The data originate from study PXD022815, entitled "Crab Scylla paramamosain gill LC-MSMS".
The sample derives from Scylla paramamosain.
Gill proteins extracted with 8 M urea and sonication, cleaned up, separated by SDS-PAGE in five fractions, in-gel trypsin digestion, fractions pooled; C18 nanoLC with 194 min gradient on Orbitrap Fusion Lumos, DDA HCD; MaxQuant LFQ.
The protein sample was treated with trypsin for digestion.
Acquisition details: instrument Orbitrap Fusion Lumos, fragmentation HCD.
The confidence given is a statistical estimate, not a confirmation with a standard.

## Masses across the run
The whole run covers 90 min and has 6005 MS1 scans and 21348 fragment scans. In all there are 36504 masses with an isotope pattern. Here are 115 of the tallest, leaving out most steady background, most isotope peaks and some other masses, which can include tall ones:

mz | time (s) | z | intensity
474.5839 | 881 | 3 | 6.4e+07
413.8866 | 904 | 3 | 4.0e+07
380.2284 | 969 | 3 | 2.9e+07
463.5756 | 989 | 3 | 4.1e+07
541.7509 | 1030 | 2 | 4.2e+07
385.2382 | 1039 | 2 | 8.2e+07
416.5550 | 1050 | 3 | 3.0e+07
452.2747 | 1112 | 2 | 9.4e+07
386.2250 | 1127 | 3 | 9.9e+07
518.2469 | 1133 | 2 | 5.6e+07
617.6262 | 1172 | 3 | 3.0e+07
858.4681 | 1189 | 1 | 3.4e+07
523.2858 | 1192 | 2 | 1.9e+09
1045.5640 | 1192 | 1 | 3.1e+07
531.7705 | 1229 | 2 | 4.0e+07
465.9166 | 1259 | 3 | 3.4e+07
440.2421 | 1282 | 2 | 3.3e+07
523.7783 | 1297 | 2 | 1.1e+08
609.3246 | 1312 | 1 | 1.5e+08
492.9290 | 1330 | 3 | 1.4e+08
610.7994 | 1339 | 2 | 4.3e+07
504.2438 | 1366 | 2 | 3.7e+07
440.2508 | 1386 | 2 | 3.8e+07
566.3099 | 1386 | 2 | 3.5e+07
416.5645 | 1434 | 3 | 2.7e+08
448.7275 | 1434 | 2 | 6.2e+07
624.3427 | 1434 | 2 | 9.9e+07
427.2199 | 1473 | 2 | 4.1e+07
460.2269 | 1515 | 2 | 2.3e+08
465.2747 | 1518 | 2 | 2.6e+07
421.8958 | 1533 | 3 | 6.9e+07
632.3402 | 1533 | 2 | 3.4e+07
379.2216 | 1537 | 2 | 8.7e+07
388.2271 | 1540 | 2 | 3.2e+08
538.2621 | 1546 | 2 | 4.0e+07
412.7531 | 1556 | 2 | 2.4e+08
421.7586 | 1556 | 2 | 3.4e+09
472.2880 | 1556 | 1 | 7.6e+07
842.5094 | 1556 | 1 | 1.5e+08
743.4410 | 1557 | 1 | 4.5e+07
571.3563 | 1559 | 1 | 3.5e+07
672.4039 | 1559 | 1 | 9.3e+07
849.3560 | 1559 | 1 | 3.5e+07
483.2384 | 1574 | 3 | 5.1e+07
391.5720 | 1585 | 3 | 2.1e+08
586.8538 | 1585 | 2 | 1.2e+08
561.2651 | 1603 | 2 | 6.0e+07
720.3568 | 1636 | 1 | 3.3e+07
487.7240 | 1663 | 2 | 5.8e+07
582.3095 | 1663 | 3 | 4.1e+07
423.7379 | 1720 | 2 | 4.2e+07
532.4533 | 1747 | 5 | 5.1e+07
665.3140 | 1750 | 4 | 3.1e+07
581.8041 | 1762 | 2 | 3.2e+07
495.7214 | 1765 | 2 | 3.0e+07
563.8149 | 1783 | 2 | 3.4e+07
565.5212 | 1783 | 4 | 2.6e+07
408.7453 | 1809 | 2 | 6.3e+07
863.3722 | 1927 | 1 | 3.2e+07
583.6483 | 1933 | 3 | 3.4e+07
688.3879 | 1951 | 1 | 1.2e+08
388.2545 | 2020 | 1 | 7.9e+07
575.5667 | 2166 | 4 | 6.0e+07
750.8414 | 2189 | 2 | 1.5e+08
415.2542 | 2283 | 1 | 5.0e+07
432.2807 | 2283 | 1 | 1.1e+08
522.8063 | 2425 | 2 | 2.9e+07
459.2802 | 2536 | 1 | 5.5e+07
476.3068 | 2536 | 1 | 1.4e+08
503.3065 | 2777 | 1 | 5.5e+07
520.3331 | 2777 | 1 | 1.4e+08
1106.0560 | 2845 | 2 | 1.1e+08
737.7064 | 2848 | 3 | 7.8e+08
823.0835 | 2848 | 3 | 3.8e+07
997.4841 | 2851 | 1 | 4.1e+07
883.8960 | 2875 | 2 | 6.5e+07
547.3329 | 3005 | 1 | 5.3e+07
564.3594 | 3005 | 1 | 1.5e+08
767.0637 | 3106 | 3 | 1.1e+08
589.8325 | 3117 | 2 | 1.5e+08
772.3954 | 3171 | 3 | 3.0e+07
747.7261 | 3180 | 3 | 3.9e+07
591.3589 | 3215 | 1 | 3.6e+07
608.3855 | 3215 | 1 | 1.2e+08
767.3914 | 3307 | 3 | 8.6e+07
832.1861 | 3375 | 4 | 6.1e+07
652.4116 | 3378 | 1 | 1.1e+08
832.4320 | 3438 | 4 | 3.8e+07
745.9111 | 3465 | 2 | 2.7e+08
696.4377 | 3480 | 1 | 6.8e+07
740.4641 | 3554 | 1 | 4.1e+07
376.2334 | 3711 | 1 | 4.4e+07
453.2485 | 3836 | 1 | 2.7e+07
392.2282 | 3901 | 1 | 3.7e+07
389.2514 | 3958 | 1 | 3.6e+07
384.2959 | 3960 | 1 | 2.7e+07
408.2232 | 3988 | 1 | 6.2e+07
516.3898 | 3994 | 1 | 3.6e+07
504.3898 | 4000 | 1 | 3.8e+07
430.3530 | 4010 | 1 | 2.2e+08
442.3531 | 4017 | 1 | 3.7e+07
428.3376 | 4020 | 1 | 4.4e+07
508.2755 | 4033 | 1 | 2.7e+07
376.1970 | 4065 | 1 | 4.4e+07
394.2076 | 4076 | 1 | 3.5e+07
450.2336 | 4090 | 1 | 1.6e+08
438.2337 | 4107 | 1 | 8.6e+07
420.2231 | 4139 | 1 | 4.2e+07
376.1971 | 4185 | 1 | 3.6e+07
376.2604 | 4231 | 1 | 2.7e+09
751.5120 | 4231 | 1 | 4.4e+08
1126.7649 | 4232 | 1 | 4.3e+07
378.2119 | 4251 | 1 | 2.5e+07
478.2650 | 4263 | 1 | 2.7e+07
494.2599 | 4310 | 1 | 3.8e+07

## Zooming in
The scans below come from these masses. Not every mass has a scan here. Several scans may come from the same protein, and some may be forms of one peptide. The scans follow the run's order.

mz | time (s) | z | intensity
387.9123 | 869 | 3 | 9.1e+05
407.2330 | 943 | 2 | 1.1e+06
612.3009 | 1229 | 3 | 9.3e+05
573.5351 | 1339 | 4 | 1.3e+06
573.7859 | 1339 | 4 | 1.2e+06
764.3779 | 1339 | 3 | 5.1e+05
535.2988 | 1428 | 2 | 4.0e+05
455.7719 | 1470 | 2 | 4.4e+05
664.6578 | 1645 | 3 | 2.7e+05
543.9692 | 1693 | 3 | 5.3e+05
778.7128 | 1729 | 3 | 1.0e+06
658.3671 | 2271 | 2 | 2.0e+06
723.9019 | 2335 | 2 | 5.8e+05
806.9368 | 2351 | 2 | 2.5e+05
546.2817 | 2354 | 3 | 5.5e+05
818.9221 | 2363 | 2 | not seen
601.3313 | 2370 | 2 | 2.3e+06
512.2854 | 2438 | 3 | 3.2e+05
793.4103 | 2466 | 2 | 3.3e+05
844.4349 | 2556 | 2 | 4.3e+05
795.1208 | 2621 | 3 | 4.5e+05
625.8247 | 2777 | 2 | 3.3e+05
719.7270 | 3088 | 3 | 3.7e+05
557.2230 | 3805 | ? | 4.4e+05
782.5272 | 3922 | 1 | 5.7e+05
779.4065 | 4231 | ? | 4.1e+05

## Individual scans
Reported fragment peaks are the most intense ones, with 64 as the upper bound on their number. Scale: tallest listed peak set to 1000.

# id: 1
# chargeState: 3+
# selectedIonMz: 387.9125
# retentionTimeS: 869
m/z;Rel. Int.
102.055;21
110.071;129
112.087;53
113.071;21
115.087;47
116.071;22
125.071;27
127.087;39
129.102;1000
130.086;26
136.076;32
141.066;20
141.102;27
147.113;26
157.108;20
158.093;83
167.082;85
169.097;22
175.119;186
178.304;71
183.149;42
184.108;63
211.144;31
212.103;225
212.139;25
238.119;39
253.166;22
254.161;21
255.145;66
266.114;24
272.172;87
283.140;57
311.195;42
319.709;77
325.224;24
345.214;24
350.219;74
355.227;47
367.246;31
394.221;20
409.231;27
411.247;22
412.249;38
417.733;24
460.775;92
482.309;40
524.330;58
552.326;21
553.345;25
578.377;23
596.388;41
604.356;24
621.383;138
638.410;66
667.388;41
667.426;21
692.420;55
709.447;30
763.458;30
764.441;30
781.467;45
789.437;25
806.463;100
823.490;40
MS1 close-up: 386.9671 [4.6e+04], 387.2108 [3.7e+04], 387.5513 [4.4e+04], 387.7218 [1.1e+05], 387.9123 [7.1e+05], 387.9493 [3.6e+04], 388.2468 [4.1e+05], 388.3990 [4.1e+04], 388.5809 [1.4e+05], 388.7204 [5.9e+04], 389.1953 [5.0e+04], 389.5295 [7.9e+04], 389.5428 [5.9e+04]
What it could be:
#1 LKPNAPLRPR | 99%
Source protein: Calponin-homology (CH) domain-containing protein (O3P69_012876, A0AAW0TUK1)
Assignments: immonium R-NH3 112.087; y1-H2O 157.108; y1-NH3 158.093; y1 175.119; y2-H2O 254.161; y2-NH3 255.145; y2 272.172; int. PNA 283.140; y5²⁺ 319.709; y9³⁺ 350.219; y6²⁺ 355.227; int. PLR 367.246; y3-NH3 411.247; y7²⁺ 412.249; y8²⁺ 460.775; y4-NH3 524.330; y5 638.410; y6-NH3 692.420; y6 709.447; y7-NH3 806.463; y7 823.490

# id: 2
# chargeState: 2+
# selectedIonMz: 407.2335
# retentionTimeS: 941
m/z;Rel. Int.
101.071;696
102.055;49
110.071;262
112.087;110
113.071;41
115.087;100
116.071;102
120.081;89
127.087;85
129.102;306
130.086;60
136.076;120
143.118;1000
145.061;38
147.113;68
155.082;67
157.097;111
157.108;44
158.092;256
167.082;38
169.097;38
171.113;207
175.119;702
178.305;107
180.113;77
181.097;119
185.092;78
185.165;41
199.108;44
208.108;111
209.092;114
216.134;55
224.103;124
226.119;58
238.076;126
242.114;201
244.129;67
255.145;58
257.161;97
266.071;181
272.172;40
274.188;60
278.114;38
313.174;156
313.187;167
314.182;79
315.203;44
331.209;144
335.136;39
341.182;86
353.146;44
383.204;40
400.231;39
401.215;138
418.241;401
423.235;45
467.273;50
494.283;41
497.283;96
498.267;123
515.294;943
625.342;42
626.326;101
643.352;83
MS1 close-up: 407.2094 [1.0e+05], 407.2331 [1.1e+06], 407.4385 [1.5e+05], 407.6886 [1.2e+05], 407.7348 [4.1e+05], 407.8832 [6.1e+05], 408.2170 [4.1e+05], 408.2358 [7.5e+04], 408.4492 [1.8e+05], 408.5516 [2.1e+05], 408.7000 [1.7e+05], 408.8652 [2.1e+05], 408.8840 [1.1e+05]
What it could be:
#1 GLQPSGVR | 98%
Source protein: Calponin-homology (CH) domain-containing protein (O3P69_012876, A0AAW0TUK1)
Assignments: immonium Q 101.071; immonium R-NH3 112.087; int. GV-CO 129.102; a2 143.118; int. SG 145.061; int. GV 157.097; y1-H2O 157.108; y1-NH3 158.092; int. PS-H2O 167.082; b2 171.113; y1 175.119; int. PS 185.092; int. PSG-H2O 224.103; int. QP 226.119; int. PSG 242.114; int. SGV 244.129; y2-NH3 257.161; y2 274.188; y6-H2O²⁺ 313.174; y3-NH3 314.182; y3 331.209; int. PSGV 341.182; y4-H2O 400.231; y4-NH3 401.215; y4 418.241; y5-H2O 497.283; y5-NH3 498.267; y5 515.294; y6-H2O 625.342; y6-NH3 626.326; y6 643.352

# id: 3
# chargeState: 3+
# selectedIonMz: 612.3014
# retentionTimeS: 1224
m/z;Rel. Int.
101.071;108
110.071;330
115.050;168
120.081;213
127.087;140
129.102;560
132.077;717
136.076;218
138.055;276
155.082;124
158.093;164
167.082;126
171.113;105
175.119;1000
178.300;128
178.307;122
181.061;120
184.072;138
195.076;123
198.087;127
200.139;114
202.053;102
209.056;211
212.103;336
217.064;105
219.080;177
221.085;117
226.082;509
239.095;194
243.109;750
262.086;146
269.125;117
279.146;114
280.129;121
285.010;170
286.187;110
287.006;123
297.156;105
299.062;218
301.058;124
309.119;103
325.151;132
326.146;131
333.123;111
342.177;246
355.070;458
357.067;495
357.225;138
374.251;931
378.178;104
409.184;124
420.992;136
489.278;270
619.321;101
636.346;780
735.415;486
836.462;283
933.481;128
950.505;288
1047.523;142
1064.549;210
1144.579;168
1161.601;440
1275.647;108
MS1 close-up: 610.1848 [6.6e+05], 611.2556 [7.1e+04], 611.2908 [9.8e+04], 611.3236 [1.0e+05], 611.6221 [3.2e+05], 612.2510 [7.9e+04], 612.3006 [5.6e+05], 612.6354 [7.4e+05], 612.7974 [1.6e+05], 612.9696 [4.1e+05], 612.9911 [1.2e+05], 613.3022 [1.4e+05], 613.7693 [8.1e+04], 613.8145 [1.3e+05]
What it could be:
#1 NQVAM(+15.99)NPNNTVFDAKR | 99%
Source protein: Heat shock 70 kDa protein cognate 4 (O3P69_009666, A0AAW0SHK9)
Assignments: immonium Q 101.071; immonium F 120.081; y1-NH3 158.093; int. VA 171.113; y1 175.119; int. AK 200.139; int. NP 212.103; int. AM(+15.99) 219.080; b2-NH3 226.082; b2 243.109; int. M(+15.99)N 262.086; y2-NH3 286.187; b3-NH3 325.151; int. NPN 326.146; int. AM(+15.99)N 333.123; b3 342.177; y3-NH3 357.225; y3 374.251; y4 489.278; y5-NH3 619.321; y5 636.346; y6 735.415; y7 836.462; y8-NH3 933.481; y8 950.505; y9-NH3 1047.523; y9 1064.549; y10-NH3 1144.579; y10 1161.601; y11 1275.647

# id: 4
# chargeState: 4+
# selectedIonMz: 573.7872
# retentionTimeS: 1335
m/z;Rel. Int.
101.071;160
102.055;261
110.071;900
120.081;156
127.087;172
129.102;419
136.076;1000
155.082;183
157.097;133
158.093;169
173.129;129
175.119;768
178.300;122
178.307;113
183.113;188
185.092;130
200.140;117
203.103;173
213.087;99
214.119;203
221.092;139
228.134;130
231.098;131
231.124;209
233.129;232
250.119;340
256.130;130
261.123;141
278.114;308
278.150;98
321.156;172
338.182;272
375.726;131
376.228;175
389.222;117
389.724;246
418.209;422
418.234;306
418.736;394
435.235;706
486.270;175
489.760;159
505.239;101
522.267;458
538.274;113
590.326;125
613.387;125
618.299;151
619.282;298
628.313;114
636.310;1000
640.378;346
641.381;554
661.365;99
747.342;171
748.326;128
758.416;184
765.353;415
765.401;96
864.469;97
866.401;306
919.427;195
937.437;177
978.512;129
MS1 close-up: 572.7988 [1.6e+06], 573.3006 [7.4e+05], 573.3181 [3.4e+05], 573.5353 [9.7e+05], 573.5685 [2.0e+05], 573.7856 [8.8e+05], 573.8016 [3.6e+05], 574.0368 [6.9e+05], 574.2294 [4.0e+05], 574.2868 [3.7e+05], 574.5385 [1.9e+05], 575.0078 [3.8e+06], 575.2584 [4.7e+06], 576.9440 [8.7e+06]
What it could be:
#1 GNKHTVQVNYGGVATENSPYR with an M+1 precursor | 99%
Source protein: Calponin-homology (CH) domain-containing protein (O3P69_012876, A0AAW0TUK1)
Assignments: immonium Q 101.071; immonium E 102.055; immonium H 110.071; int. GV-CO 129.102; immonium Y 136.076; int. GV 157.097; y1-NH3 158.093; y1 175.119; int. SP 185.092; int. VQ-CO 200.140; int. TE-CO 203.103; int. TE-H2O 213.087; int. VN 214.119; int. YG 221.092; int. VQ 228.134; int. TE 231.098; int. PY-CO 233.129; int. NY-CO 250.119; int. PY 261.123; int. NY 278.114; y2-NH3 321.156; y2 338.182; y3-NH3 418.209; y3 435.235; b9²⁺ 489.760; y4-NH3 505.239; y4 522.267; b5 538.274; y5-H2O 618.299; y5-NH3 619.282; b12²⁺ 628.313; y5 636.310; y6-H2O 747.342; y6-NH3 748.326; y6 765.353; b7 765.401; b8 864.469; y7 866.401; y8-H2O 919.427; y8 937.437; b9 978.512

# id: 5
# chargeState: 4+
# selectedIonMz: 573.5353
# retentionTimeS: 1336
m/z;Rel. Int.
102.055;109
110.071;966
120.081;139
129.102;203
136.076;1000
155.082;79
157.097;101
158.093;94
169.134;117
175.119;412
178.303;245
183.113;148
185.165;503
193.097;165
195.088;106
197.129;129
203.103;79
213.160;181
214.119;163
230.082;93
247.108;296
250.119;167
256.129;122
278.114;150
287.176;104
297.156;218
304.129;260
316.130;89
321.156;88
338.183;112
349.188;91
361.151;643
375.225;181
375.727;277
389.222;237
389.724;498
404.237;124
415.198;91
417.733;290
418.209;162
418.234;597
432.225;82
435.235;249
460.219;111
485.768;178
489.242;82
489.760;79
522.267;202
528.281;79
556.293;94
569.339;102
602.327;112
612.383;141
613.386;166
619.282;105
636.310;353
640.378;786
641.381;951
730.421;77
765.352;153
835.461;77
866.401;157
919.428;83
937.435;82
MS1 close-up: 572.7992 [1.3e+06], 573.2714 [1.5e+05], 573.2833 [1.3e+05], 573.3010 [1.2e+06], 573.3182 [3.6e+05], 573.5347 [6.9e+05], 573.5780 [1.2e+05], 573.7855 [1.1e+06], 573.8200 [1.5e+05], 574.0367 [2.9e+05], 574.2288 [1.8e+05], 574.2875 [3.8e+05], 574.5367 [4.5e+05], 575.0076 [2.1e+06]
What it could be:
#1 GNKHTVQVNYGGVATENSPYR | 90%
Source protein: Calponin-homology (CH) domain-containing protein (O3P69_012876, A0AAW0TUK1)
Assignments: immonium E 102.055; immonium H 110.071; immonium Y 136.076; y1-NH3 158.093; y1 175.119; int. GGV 214.119; int. YGG 278.114; y2-NH3 321.156; y2 338.183; y3-NH3 418.209; y3 435.235; y8-H2O²⁺ 460.219; b9²⁺ 489.760; y4 522.267; y5-NH3 619.282; y5 636.310; y6 765.352; y7 866.401; y8-H2O 919.428; y8 937.435

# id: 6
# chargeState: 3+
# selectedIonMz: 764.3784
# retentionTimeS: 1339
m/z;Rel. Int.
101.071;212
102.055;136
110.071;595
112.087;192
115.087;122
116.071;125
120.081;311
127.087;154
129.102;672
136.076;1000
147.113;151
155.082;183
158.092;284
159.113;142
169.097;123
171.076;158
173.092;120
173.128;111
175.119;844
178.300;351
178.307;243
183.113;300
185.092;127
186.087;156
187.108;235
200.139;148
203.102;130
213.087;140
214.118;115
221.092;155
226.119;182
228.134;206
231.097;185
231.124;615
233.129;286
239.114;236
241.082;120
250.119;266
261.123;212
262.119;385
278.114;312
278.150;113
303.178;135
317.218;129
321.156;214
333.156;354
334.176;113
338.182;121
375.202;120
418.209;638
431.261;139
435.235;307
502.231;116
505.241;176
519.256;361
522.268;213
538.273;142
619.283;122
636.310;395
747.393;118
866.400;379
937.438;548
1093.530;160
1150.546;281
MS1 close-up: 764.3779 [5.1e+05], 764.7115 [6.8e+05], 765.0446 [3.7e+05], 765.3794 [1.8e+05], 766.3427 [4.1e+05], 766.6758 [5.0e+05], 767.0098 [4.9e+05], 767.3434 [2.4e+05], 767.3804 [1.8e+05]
The same neutral mass as scan 5, in a different charge state and at about the same time. Recurring here: that scan's y1, y2, y3, y4, y5, y7 and y8.
What it could be:
#1 GNKHTVQVNYGGVATENSPYR | 99%
Source protein: Calponin-homology (CH) domain-containing protein (O3P69_012876, A0AAW0TUK1)
Assignments: immonium Q 101.071; immonium E 102.055; immonium H 110.071; immonium R-NH3 112.087; immonium Y 136.076; int. AT-H2O 155.082; y1-NH3 158.092; int. AT 173.092; y1 175.119; int. SP 185.092; int. VQ-CO 200.139; int. TE-CO 203.102; int. TE-H2O 213.087; int. VN 214.118; int. YG 221.092; int. VQ 228.134; int. TE 231.097; int. HT 239.114; int. NY-CO 250.119; b5-NH3²⁺ 261.123; int. NY 278.114; y2-NH3 321.156; y2 338.182; y3-NH3 418.209; y3 435.235; y4-NH3 505.241; y4 522.268; b5 538.273; y5-NH3 619.283; y5 636.310; b7-H2O 747.393; y7 866.400; y8 937.438; y10 1093.530; y11 1150.546

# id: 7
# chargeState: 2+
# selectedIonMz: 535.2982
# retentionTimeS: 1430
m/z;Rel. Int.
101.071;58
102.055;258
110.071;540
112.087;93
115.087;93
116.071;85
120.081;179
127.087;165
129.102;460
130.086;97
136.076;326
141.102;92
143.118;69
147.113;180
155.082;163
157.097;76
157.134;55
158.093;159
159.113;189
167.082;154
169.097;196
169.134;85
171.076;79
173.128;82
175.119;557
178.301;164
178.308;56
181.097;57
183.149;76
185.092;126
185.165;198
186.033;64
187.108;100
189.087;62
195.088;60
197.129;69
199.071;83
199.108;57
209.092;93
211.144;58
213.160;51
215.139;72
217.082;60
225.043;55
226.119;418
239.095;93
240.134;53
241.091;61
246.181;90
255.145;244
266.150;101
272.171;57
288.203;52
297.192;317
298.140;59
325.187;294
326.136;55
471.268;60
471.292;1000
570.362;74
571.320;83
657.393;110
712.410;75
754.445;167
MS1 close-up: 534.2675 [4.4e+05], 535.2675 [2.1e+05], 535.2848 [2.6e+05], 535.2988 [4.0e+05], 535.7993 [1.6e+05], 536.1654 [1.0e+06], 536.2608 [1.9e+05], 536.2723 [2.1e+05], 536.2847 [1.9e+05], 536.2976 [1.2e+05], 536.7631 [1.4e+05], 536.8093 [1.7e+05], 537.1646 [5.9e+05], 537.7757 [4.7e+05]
What it could be:
#1 VSEPSVPGAVK | 99%
Source protein: Calponin-homology (CH) domain-containing protein (O3P69_012876, A0AAW0TUK1)
Assignments: immonium E 102.055; y1-H2O 129.102; y1-NH3 130.086; y1 147.113; a2 159.113; b2-H2O 169.097; b2 187.108; int. PGA 226.119; y2 246.181; b3-H2O 298.140; int. VPGA 325.187; y5 471.292; y6 570.362; y7 657.393; y8 754.445

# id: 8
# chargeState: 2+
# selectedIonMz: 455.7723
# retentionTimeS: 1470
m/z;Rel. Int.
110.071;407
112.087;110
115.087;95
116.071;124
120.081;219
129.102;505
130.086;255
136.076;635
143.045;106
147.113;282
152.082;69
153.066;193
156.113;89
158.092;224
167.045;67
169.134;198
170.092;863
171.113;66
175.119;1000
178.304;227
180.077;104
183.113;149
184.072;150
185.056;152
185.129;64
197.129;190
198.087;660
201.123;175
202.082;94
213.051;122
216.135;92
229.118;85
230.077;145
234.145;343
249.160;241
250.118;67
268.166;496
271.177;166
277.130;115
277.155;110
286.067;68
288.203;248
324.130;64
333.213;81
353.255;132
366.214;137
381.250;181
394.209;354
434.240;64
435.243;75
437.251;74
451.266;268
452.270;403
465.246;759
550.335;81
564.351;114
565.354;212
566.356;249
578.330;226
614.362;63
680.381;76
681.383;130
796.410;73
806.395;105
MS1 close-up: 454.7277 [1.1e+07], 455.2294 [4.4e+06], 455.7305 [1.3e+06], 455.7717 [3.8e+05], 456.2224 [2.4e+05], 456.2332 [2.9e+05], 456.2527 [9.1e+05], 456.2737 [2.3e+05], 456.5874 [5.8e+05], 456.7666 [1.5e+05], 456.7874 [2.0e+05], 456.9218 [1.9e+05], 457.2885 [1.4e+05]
What it could be:
#1 NGVPPIVSK | 50%
Source protein: Ig-like domain-containing protein (O3P69_000827, A0AAW0UW25), if the peptide is right
Assignments: y1-H2O 129.102; y1-NH3 130.086; y1 147.113; y2-H2O 216.135; y2 234.145; y3 333.213; a5 437.251; b5 465.246; a6 550.335; b6 578.330

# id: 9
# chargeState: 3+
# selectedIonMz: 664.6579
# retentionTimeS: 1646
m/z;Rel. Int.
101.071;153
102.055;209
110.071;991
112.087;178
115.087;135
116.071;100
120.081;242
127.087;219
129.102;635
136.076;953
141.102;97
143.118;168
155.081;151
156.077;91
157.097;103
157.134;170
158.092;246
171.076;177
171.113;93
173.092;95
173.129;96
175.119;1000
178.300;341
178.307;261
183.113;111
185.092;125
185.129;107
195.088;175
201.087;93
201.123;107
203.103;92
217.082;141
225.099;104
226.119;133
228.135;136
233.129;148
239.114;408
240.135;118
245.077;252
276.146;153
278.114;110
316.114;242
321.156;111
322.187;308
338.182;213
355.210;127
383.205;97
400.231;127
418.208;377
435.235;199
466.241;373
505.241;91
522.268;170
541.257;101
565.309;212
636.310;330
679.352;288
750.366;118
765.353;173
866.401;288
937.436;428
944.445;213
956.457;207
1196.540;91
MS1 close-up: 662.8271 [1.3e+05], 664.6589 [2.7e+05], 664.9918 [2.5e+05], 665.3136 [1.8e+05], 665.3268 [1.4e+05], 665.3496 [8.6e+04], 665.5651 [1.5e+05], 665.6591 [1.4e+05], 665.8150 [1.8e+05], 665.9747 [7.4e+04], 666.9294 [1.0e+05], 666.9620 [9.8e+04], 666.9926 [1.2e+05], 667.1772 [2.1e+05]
Against scan 5, the neutral mass is about 299.16 Da lighter. Shared peaks include that scan's y1, y3, y4, y5, y6, y7 and y8.
What it could be:
#1 HTVQVNYGGVATENSPYR | 99%
Source protein: Calponin-homology (CH) domain-containing protein (O3P69_012876, A0AAW0TUK1)
Assignments: immonium Q 101.071; immonium E 102.055; immonium H 110.071; immonium R-NH3 112.087; int. GV-CO 129.102; immonium Y 136.076; int. VA-CO 143.118; int. AT-H2O 155.081; int. GV 157.097; y1-NH3 158.092; int. VA 171.113; int. AT 173.092; int. TV-CO 173.129; y1 175.119; int. TV-H2O 183.113; int. SP 185.092; int. TV 201.123; int. VQ 228.135; b2 239.114; int. NY 278.114; y2-NH3 321.156; b3 338.182; y3-NH3 418.208; y3 435.235; b4 466.241; y4-NH3 505.241; y4 522.268; b5 565.309; y5 636.310; b6 679.352; y6 765.353; y7 866.401; y8 937.436; b9 956.457

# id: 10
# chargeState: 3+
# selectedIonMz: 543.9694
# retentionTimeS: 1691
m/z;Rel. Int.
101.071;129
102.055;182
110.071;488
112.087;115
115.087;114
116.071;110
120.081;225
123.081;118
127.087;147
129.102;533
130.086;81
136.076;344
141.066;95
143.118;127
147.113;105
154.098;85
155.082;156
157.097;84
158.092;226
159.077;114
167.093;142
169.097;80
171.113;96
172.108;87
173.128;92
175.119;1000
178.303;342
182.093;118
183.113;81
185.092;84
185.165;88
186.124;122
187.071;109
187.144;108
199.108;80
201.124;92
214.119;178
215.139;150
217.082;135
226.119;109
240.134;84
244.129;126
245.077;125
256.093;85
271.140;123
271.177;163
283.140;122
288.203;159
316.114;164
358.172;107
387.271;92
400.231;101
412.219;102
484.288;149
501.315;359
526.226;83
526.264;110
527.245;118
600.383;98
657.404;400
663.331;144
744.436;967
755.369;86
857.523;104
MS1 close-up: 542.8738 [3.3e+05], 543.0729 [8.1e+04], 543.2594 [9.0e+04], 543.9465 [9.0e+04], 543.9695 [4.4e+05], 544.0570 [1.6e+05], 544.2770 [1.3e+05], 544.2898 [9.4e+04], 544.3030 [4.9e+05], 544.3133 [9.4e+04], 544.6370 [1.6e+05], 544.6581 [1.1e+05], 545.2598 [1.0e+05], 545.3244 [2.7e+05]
What it could be:
#1 QATKDAGTISGVNVLR | 99%
Source protein: Heat shock 70 kDa protein cognate 4 (O3P69_009666, A0AAW0SHK9)
Assignments: a1 101.071; immonium R-NH3 112.087; int. GV-CO 129.102; int. GT-H2O 141.066; int. GV 157.097; y1-NH3 158.092; int. GT 159.077; a2 172.108; int. IS-CO 173.128; y1 175.119; b2-H2O 182.093; int. IS-H2O 183.113; int. VN-CO 186.124; int. DA 187.071; int. TI-CO 187.144; int. IS 201.124; int. VN 214.119; int. TI 215.139; int. KD 244.129; int. GVN 271.140; y2-NH3 271.177; b3-H2O 283.140; y2 288.203; int. SGVN 358.172; y3 387.271; b4-NH3 412.219; y4-NH3 484.288; y4 501.315; b5-H2O 526.264; b5-NH3 527.245; y5 600.383; y6 657.404; y7 744.436; b8-H2O 755.369; y8 857.523

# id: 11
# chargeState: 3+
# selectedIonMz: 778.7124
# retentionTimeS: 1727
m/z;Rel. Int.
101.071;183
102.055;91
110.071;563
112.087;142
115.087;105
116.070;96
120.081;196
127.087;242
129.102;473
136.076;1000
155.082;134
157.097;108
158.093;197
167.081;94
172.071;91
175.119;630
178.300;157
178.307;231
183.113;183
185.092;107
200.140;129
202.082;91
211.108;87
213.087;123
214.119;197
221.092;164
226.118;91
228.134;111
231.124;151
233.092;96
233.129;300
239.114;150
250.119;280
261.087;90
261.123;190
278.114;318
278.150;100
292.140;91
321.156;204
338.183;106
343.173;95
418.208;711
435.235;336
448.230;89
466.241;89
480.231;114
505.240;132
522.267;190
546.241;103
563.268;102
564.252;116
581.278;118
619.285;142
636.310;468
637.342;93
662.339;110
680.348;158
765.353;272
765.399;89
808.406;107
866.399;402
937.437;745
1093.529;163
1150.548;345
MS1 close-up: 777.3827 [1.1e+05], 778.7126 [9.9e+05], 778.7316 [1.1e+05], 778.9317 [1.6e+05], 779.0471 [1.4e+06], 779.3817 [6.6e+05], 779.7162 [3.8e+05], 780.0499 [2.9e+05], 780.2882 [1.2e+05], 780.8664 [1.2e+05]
Relative to scan 6, the neutral mass is about 43.00 Da heavier. Recurring here: that scan's y2, y3, y4, y5, y7, y8, y10 and y11. Shifted by that mass: that scan's b5 to 581.278.
What it could be:
#1 GNK(+43.01)HTVQVNYGGVATENSPYR | 80%
#2 (+43.01)-GNKHTVQVNYGGVATENSPYR | 5%
The site of the modification is ambiguous.
Source protein: Calponin-homology (CH) domain-containing protein (O3P69_012876, A0AAW0TUK1)
Assignments (first sequence): immonium Q 101.071; immonium E 102.055; immonium H 110.071; immonium R-NH3 112.087; int. GV-CO 129.102; immonium Y 136.076; int. GV 157.097; y1-NH3 158.093; int. SP-H2O 167.081; b2 172.071; y1 175.119; int. SP 185.092; int. VQ-CO 200.140; int. NS 202.082; int. VN 214.119; int. YG 221.092; int. VQ 228.134; int. PY-CO 233.129; int. HT 239.114; int. NY-CO 250.119; int. PY 261.123; int. NY 278.114; y2-NH3 321.156; y2 338.183; b3 343.173; y3-NH3 418.208; y3 435.235; int. HTVQ 466.241; b4 480.231; y4-NH3 505.240; y4 522.267; b5-H2O 563.268; b5-NH3 564.252; b5 581.278; y5-NH3 619.285; y5 636.310; b6-H2O 662.339; b6 680.348; y6 765.353; b7 808.406; y7 866.399; y8 937.437; y10 1093.529; y11 1150.548

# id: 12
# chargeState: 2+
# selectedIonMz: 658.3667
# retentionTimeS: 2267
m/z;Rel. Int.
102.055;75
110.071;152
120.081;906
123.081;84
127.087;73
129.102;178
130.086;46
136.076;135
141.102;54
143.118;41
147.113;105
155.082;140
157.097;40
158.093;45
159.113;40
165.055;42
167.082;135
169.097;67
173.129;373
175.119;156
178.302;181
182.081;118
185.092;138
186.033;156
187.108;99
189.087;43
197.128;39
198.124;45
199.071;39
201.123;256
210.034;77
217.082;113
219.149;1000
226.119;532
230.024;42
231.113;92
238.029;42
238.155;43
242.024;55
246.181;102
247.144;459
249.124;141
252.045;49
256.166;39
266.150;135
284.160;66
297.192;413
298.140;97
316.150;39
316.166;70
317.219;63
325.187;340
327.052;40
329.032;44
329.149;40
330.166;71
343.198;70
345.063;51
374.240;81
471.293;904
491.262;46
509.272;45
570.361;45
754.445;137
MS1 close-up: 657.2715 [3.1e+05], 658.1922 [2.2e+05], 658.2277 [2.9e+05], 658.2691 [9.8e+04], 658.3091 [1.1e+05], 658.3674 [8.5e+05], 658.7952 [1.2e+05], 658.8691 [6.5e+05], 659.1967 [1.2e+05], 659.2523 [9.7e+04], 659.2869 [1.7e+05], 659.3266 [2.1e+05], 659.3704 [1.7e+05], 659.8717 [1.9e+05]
Against scan 7, this peptide measures about 246.14 Da heavier. Recurring here: that scan's y1, y2, y5, y6 and y8.
What it could be:
#1 VFVSEPSVPGAVK | 99%
Source protein: Calponin-homology (CH) domain-containing protein (O3P69_012876, A0AAW0TUK1)
Assignments: immonium E 102.055; immonium F 120.081; int. PG-CO 127.087; y1-H2O 129.102; y1-NH3 130.086; y1 147.113; int. PG 155.082; int. PS-CO 157.097; int. VS-CO 159.113; int. PS-H2O 167.082; int. VS-H2O 169.097; int. PS 185.092; int. VS 187.108; int. SE-CO 189.087; int. VP 197.128; int. SE-H2O 199.071; int. SE 217.082; a2 219.149; int. PGA 226.119; y2 246.181; b2 247.144; int. PSV-H2O 266.150; int. PSV 284.160; int. VSE-H2O 298.140; int. VSE 316.150; y3 317.219; int. VPGA 325.187; y4 374.240; y5 471.293; int. PSVPGA 509.272; y6 570.361; y8 754.445

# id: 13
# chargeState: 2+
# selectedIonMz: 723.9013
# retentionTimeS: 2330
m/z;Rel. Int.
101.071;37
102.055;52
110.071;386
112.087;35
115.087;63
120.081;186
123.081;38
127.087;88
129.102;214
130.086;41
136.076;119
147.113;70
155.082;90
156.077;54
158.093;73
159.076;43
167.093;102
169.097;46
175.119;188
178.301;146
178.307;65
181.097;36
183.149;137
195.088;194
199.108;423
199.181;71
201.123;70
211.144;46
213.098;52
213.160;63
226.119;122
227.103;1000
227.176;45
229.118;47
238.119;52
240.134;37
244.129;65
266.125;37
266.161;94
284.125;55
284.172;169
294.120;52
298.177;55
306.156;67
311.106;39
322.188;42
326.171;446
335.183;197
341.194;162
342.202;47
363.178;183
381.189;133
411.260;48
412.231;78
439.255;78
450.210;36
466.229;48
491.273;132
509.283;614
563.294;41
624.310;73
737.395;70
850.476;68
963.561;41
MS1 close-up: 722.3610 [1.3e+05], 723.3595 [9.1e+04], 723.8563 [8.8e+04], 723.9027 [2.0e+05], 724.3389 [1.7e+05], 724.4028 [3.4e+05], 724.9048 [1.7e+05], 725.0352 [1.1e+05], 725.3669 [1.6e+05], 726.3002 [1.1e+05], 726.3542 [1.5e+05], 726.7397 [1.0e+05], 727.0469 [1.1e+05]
What it could be:
#1 GTPEVIILDPAGHK | 99%
Source protein: Calponin-homology (CH) domain-containing protein (O3P69_012876, A0AAW0TUK1)
Assignments: immonium E 102.055; immonium H 110.071; y1-H2O 129.102; y1-NH3 130.086; y1 147.113; b2 159.076; int. PAG 226.119; b3-H2O 238.119; int. AGH 266.125; y2-H2O 266.161; int. DPA 284.125; y2 284.172; int. PEV 326.171; y3 341.194; int. EVI 342.202; int. PAGH 363.178; y4 412.231; int. PEVI 439.255; b5-H2O 466.229; y5 509.283; y6 624.310; y7 737.395; y8 850.476; y9 963.561

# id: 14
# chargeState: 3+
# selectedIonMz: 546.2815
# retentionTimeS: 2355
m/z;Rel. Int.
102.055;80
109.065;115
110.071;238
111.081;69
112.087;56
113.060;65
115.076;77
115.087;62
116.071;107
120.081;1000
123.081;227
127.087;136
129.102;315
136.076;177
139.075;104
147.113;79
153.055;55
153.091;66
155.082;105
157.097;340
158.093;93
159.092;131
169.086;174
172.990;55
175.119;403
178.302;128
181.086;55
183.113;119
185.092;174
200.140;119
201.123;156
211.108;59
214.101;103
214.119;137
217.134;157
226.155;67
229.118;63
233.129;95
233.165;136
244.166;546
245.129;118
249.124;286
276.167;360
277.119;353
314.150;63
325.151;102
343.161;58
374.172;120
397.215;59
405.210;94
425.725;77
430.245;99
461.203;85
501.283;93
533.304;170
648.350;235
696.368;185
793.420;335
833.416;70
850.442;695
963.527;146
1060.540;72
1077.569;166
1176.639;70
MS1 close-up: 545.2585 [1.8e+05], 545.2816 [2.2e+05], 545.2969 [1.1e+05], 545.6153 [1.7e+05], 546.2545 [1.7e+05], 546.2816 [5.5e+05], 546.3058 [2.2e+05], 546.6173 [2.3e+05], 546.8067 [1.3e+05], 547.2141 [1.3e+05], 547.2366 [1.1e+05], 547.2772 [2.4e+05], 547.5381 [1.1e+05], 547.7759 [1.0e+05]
What it could be:
#1 SPFEVNIGPYKETR | 99%
Source protein: Calponin-homology (CH) domain-containing protein (O3P69_012876, A0AAW0TUK1)
Assignments: immonium E 102.055; immonium R-NH3 112.087; immonium F 120.081; int. GP-CO 127.087; immonium Y 136.076; int. GP 155.082; a2 157.097; y1-NH3 158.093; y1 175.119; b2 185.092; int. EV-CO 201.123; int. EV-H2O 211.108; int. VN 214.119; int. PF-CO 217.134; int. EV 229.118; int. PF 245.129; int. FE-CO 249.124; y2 276.167; int. FE 277.119; b3-H2O 314.150; int. EVN-H2O 325.151; int. EVN 343.161; int. PFE 374.172; y6²⁺ 397.215; y3 405.210; y7²⁺ 425.725; b4 461.203; y4 533.304; y5 696.368; y6 793.420; y7-NH3 833.416; y7 850.442; y8 963.527; y9-NH3 1060.540; y9 1077.569; y10 1176.639

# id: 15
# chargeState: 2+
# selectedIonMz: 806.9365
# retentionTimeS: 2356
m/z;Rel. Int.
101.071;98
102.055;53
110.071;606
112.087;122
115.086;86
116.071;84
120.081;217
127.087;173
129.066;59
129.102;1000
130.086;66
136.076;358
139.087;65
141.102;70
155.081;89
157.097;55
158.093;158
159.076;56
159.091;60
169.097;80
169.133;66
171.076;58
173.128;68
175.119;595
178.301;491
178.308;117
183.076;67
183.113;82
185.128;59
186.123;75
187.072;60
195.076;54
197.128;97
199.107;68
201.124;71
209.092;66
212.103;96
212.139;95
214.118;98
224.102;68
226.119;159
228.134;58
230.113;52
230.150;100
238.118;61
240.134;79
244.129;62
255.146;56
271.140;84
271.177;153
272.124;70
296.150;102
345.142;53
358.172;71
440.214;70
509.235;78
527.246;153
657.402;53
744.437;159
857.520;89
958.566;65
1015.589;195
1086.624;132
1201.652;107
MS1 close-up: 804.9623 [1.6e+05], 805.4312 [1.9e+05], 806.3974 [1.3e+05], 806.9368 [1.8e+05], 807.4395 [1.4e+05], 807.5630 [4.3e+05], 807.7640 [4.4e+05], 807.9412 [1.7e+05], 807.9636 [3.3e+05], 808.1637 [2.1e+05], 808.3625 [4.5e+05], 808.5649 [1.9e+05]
Compared with scan 10, this peptide measures about 17.03 Da lighter. The peaks in common include scan 10's y1, y6, y7 and y8.
What it could be:
#1 (-17.03)-QATKDAGTISGVNVLR | 99%
Source protein: Heat shock 70 kDa protein cognate 4 (O3P69_009666, A0AAW0SHK9)
Assignments: immonium Q 101.071; immonium R-NH3 112.087; a2 155.081; y1-NH3 158.093; y1 175.119; b2 183.076; int. AGT-H2O 212.103; int. SGV-H2O 226.119; int. AGT 230.113; int. SGV 244.129; int. GVN 271.140; y2-NH3 271.177; int. DAGT 345.142; int. SGVN 358.172; b5-H2O 509.235; b5 527.246; y6 657.402; y7 744.437; y8 857.520; y9 958.566; y10 1015.589; y11 1086.624; y12 1201.652

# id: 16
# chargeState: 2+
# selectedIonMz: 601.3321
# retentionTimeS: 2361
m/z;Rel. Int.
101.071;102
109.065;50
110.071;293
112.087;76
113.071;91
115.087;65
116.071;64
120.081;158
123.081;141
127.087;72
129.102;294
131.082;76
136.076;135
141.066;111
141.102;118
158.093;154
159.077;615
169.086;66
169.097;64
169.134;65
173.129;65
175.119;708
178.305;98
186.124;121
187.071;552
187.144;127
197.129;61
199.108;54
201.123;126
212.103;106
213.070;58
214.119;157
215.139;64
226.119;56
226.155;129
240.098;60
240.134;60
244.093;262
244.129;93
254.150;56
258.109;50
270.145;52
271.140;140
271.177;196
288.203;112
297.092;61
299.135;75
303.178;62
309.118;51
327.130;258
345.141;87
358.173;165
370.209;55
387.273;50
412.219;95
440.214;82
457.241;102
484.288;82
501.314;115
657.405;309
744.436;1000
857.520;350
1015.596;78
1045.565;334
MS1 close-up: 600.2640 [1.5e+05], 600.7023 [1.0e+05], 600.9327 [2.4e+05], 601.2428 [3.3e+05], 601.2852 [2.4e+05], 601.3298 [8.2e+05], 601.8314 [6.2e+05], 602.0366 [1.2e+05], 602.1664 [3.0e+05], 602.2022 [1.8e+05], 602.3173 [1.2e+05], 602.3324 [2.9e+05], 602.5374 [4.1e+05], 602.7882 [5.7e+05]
Relative to scan 10, this peptide measures about 428.24 Da lighter. The peaks in common include that scan's y1, y2, y3, y4, y6, y7 and y8.
What it could be:
#1 DAGTISGVNVLR | 99%
Source protein: Heat shock 70 kDa protein cognate 4 (O3P69_009666, A0AAW0SHK9)
Assignments: immonium R-NH3 112.087; y1-NH3 158.093; a2 159.077; int. IS-CO 173.129; y1 175.119; int. VN-CO 186.124; b2 187.071; int. TI-CO 187.144; int. TI-H2O 197.129; int. IS 201.123; int. VN 214.119; int. TI 215.139; int. SGV-H2O 226.119; b3 244.093; int. SGV 244.129; int. GVN 271.140; y2-NH3 271.177; y2 288.203; b4-H2O 327.130; b4 345.141; int. SGVN 358.173; int. GVNV 370.209; y3 387.273; b5-H2O 440.214; y4-NH3 484.288; y4 501.314; y6 657.405; y7 744.436; y8 857.520; y10 1015.596

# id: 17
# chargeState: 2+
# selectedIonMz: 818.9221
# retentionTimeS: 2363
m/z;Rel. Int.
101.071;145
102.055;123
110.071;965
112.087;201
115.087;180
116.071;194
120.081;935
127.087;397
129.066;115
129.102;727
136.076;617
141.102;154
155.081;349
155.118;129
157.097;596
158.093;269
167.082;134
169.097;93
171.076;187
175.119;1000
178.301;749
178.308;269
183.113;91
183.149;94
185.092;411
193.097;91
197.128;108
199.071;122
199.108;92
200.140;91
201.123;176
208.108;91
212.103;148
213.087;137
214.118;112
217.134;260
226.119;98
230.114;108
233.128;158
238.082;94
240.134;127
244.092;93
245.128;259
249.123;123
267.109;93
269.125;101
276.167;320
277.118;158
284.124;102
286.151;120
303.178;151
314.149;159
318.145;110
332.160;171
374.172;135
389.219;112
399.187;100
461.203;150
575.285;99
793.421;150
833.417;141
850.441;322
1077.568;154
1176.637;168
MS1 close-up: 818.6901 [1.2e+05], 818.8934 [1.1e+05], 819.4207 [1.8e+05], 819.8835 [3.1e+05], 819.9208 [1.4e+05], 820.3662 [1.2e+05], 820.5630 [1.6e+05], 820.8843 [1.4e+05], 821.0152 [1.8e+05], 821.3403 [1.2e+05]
The same neutral mass as scan 14, at another charge and at about the same time. The peaks in common include that scan's b2, b4, y1, y2, y6, y7, y9 and y10.
What it could be:
#1 SPFEVNIGPYKETR | 99%
Source protein: Calponin-homology (CH) domain-containing protein (O3P69_012876, A0AAW0TUK1)
Assignments: immonium E 102.055; immonium R-NH3 112.087; immonium F 120.081; immonium Y 136.076; a2 157.097; y1-NH3 158.093; b2-H2O 167.082; y1 175.119; b2 185.092; y2 276.167; b3-H2O 314.149; int. GPY 318.145; b3 332.160; int. PFE 374.172; int. PYK 389.219; b4 461.203; y6 793.421; y7-NH3 833.417; y7 850.441; y9 1077.568; y10 1176.637

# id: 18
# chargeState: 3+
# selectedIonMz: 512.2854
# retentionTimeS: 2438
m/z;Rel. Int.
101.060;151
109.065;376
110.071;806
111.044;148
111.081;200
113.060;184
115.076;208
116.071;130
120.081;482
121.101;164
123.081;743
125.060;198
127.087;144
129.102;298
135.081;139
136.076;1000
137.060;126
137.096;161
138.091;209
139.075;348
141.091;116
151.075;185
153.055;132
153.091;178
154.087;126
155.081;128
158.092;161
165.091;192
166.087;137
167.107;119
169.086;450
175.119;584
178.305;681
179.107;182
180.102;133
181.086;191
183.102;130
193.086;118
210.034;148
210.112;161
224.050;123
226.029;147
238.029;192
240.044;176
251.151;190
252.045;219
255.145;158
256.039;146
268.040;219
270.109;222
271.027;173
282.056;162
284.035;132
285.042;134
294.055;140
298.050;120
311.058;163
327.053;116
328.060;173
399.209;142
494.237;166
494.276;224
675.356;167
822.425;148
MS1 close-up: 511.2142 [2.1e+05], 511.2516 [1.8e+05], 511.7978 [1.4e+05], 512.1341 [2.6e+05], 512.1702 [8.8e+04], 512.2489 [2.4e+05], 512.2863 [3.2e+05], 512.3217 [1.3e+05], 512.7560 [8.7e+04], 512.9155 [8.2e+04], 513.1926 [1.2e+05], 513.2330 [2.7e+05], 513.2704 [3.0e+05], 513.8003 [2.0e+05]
What it could be: no confident match

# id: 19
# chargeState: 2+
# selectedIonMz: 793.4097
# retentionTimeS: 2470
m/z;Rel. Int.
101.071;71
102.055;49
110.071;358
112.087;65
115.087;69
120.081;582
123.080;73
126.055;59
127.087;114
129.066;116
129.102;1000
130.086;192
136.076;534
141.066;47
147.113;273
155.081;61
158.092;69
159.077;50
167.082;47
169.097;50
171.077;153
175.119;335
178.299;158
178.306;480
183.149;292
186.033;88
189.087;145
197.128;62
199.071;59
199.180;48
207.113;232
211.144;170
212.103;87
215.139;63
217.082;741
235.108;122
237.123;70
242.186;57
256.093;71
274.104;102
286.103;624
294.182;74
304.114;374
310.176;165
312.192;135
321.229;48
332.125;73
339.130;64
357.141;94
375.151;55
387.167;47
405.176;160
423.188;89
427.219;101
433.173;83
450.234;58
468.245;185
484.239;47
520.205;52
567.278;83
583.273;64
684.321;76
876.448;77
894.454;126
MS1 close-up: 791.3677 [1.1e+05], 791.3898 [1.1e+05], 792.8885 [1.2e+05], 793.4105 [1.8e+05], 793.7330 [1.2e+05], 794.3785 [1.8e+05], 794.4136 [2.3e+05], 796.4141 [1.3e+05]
What it could be:
#1 TDSFLKPLTDGTYK | 99%
Source protein: Calponin-homology (CH) domain-containing protein (O3P69_012876, A0AAW0TUK1)
Assignments: immonium F 120.081; y1-H2O 129.102; y1-NH3 130.086; immonium Y 136.076; int. GT-H2O 141.066; y1 147.113; int. GT 159.077; int. PL-CO 183.149; a2 189.087; int. LT-H2O 197.128; b2-H2O 199.071; int. SF-CO 207.113; int. PL 211.144; int. LT 215.139; b2 217.082; int. SF 235.108; int. LK 242.186; int. TDG-H2O 256.093; int. TDG 274.104; b3-H2O 286.103; int. PLT-H2O 294.182; b3 304.114; y2 310.176; int. PLT 312.192; int. TDGT 375.151; int. PLTD 427.219; b4-H2O 433.173; y4-H2O 450.234; y4 468.245; int. PLTDG 484.239; y5 583.273; y6 684.321; y8-H2O 876.448; y8 894.454

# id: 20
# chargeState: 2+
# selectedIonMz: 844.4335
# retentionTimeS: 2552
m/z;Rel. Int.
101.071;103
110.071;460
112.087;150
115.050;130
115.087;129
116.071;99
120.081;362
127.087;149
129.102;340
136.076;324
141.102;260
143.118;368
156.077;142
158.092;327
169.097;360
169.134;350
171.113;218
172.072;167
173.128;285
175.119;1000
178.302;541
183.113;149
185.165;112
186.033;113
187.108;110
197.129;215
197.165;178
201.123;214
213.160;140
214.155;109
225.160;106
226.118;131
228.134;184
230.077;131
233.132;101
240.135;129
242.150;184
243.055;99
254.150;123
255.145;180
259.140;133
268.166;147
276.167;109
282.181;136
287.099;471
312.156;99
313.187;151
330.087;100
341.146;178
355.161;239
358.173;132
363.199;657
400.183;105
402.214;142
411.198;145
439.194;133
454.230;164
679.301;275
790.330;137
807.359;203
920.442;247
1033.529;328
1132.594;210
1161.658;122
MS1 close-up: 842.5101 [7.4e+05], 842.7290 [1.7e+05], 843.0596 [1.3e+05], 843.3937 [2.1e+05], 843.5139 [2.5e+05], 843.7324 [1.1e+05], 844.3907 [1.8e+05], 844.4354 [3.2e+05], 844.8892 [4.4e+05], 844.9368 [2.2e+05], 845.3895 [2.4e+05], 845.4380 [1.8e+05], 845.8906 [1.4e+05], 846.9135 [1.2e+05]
What it could be:
#1 GLGGGDVVLLQGGSDSTR | 98%
Source protein: Xaa-Pro dipeptidase (O3P69_010800, A0AAW0TG08)
Assignments: immonium Q 101.071; immonium R-NH3 112.087; a2 143.118; y1-NH3 158.092; b2 171.113; int. GGG 172.072; y1 175.119; b3 228.134; int. GGD 230.077; y2-NH3 259.140; y2 276.167; int. GGGD 287.099; y3 363.199; b6-H2O 439.194; y7 679.301; y8-NH3 790.330; y8 807.359; y9 920.442; y10 1033.529; y11 1132.594

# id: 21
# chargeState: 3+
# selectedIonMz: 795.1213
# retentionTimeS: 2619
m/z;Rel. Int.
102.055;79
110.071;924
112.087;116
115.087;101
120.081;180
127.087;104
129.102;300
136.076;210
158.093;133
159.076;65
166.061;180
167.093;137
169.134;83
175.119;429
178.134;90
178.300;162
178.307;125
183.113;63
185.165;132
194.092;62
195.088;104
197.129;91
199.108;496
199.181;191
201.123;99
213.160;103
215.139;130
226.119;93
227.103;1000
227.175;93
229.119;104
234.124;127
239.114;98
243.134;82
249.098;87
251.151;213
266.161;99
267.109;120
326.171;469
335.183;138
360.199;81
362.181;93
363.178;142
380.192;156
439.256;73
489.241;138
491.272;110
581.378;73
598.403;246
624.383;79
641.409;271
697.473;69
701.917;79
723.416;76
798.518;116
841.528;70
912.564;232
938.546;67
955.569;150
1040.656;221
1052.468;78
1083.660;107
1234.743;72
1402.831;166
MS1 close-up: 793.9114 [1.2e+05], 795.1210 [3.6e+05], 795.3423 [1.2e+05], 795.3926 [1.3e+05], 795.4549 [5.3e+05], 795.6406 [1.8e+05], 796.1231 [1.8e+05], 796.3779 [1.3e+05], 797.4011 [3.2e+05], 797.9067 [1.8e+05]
What it could be: none found

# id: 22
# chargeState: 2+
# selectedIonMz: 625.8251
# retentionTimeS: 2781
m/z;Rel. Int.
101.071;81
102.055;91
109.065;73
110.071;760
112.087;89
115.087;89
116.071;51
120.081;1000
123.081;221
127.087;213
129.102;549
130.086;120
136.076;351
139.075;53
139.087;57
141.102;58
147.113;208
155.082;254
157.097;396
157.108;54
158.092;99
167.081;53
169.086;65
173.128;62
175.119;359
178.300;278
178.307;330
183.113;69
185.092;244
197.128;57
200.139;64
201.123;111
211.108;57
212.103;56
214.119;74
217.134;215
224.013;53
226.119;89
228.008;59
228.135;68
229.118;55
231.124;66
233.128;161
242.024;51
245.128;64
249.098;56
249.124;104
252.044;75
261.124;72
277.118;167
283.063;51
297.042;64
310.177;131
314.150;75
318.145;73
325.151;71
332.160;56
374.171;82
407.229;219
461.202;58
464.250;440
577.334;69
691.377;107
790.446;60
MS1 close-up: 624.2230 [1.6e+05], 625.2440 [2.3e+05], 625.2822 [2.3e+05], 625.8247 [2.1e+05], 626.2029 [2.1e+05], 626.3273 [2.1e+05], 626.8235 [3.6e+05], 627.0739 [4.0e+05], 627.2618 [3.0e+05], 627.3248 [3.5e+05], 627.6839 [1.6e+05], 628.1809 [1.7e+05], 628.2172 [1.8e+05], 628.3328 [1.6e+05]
Against scan 14, this peptide measures about 386.19 Da lighter. The peaks in common include that scan's b2 and b4. Moved by the same mass: scan 14's y4 to 147.113 (y1 here), y5 to 310.177 (y2 here), y6 to 407.229 (y3 here), y7 to 464.250 (y4 here), y8 to 577.334 (y5 here).
What it could be:
#1 SPFEVNIGPYK | 99%
Source protein: Calponin-homology (CH) domain-containing protein (O3P69_012876, A0AAW0TUK1)
Assignments: immonium E 102.055; immonium F 120.081; y1-H2O 129.102; y1-NH3 130.086; immonium Y 136.076; y1 147.113; a2 157.097; b2-H2O 167.081; b2 185.092; y2 310.177; b3-H2O 314.150; int. GPY 318.145; b3 332.160; int. PFE 374.171; y3 407.229; b4 461.202; y4 464.250; y5 577.334; y6 691.377; y7 790.446

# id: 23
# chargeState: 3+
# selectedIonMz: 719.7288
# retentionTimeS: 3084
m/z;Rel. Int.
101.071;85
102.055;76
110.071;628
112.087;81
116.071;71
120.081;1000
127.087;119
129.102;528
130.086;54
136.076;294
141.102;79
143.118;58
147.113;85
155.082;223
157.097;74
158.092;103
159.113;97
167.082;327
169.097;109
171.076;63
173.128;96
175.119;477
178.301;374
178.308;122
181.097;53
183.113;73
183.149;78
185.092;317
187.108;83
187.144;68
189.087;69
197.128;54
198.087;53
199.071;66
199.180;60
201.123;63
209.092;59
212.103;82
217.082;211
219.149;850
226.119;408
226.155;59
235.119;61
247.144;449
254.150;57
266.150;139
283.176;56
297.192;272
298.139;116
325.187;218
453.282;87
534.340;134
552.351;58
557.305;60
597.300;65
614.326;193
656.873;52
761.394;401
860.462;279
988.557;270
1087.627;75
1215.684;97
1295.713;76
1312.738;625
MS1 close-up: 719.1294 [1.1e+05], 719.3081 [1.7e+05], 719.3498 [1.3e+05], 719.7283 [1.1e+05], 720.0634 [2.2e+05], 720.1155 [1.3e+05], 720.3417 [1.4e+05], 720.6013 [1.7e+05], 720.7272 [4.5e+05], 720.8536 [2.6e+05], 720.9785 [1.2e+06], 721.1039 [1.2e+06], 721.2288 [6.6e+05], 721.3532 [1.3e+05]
Compared with scan 12, the neutral mass is about 841.45 Da heavier. The peaks in common include scan 12's b2. Shifted by that mass: scan 12's y1 to 988.557 (y9 here), y2 to 1087.627 (y10 here), y4 to 1215.684 (y12 here), y5 to 1312.738 (y13 here).
What it could be:
#1 VFVSEPSVPGAVKVFGPGVER | 99%
Source protein: Calponin-homology (CH) domain-containing protein (O3P69_012876, A0AAW0TUK1)
Assignments: immonium E 102.055; immonium R-NH3 112.087; immonium F 120.081; int. PG-CO 127.087; int. GV-CO 129.102; int. PG 155.082; int. GV 157.097; y1-NH3 158.092; int. VS-CO 159.113; int. PS-H2O 167.082; int. VS-H2O 169.097; y1 175.119; int. PS 185.092; int. VS 187.108; int. SE-CO 189.087; int. VP 197.128; int. SE-H2O 199.071; int. GPG 212.103; int. SE 217.082; a2 219.149; int. PGA 226.119; b2 247.144; int. VPG 254.150; int. VPGA 325.187; int. PGAVK 453.282; int. PGAVKV 552.351; y5 557.305; y6-NH3 597.300; y6 614.326; y13²⁺ 656.873; y7 761.394; y8 860.462; y9 988.557; y10 1087.627; y12 1215.684; y13-NH3 1295.713; y13 1312.738

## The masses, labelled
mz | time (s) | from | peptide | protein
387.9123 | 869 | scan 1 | LKPNAPLRPR | Calponin-homology (CH) domain-containing protein (A0AAW0TUK1)
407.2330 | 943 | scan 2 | GLQPSGVR | Calponin-homology (CH) domain-containing protein (A0AAW0TUK1)
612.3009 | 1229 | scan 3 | NQVAM(+15.99)NPNNTVFDAKR | Heat shock 70 kDa protein cognate 4 (A0AAW0SHK9)
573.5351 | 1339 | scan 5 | GNKHTVQVNYGGVATENSPYR | Calponin-homology (CH) domain-containing protein (A0AAW0TUK1)
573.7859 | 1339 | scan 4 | GNKHTVQVNYGGVATENSPYR with an M+1 precursor | Calponin-homology (CH) domain-containing protein (A0AAW0TUK1)
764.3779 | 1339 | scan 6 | GNKHTVQVNYGGVATENSPYR | Calponin-homology (CH) domain-containing protein (A0AAW0TUK1)
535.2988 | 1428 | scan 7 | VSEPSVPGAVK | Calponin-homology (CH) domain-containing protein (A0AAW0TUK1)
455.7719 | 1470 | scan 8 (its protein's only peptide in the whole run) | NGVPPIVSK (uncertain) | Ig-like domain-containing protein (A0AAW0UW25), if the peptide is right (rests on one peptide)
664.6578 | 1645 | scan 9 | HTVQVNYGGVATENSPYR | Calponin-homology (CH) domain-containing protein (A0AAW0TUK1)
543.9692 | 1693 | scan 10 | QATKDAGTISGVNVLR | Heat shock 70 kDa protein cognate 4 (A0AAW0SHK9)
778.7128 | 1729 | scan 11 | GNK(+43.01)HTVQVNYGGVATENSPYR (site uncertain) | Calponin-homology (CH) domain-containing protein (A0AAW0TUK1)
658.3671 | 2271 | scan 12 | VFVSEPSVPGAVK | Calponin-homology (CH) domain-containing protein (A0AAW0TUK1)
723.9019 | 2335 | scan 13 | GTPEVIILDPAGHK | Calponin-homology (CH) domain-containing protein (A0AAW0TUK1)
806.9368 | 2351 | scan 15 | (-17.03)-QATKDAGTISGVNVLR | Heat shock 70 kDa protein cognate 4 (A0AAW0SHK9)
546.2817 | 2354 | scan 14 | SPFEVNIGPYKETR | Calponin-homology (CH) domain-containing protein (A0AAW0TUK1)
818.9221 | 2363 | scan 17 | SPFEVNIGPYKETR | Calponin-homology (CH) domain-containing protein (A0AAW0TUK1)
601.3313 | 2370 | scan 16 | DAGTISGVNVLR | Heat shock 70 kDa protein cognate 4 (A0AAW0SHK9)
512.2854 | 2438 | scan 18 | unknown | -
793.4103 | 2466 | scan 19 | TDSFLKPLTDGTYK | Calponin-homology (CH) domain-containing protein (A0AAW0TUK1)
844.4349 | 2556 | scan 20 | GLGGGDVVLLQGGSDSTR | Xaa-Pro dipeptidase (A0AAW0TG08)
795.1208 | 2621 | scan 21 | unknown | -
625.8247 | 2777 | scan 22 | SPFEVNIGPYK | Calponin-homology (CH) domain-containing protein (A0AAW0TUK1)
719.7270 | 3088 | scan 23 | VFVSEPSVPGAVKVFGPGVER | Calponin-homology (CH) domain-containing protein (A0AAW0TUK1)
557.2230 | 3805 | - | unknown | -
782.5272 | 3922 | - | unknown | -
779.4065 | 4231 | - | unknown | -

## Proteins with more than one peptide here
- Scans 1, 2, 4, 5, 6, 7, 9, 11, 12, 13, 14, 17, 19, 22 and 23: 11 peptides of Calponin-homology (CH) domain-containing protein (O3P69_012876, A0AAW0TUK1). These scans cover residues 263-272, 408-421, 483-490, 559-572, 732-773 and 1105-1118 of its 1153 residues.
- Scans 3, 10, 15 and 16: 3 peptides of Heat shock 70 kDa protein cognate 4 (O3P69_009666, A0AAW0SHK9). These scans cover residues 96-111 and 195-210 of its 689 residues.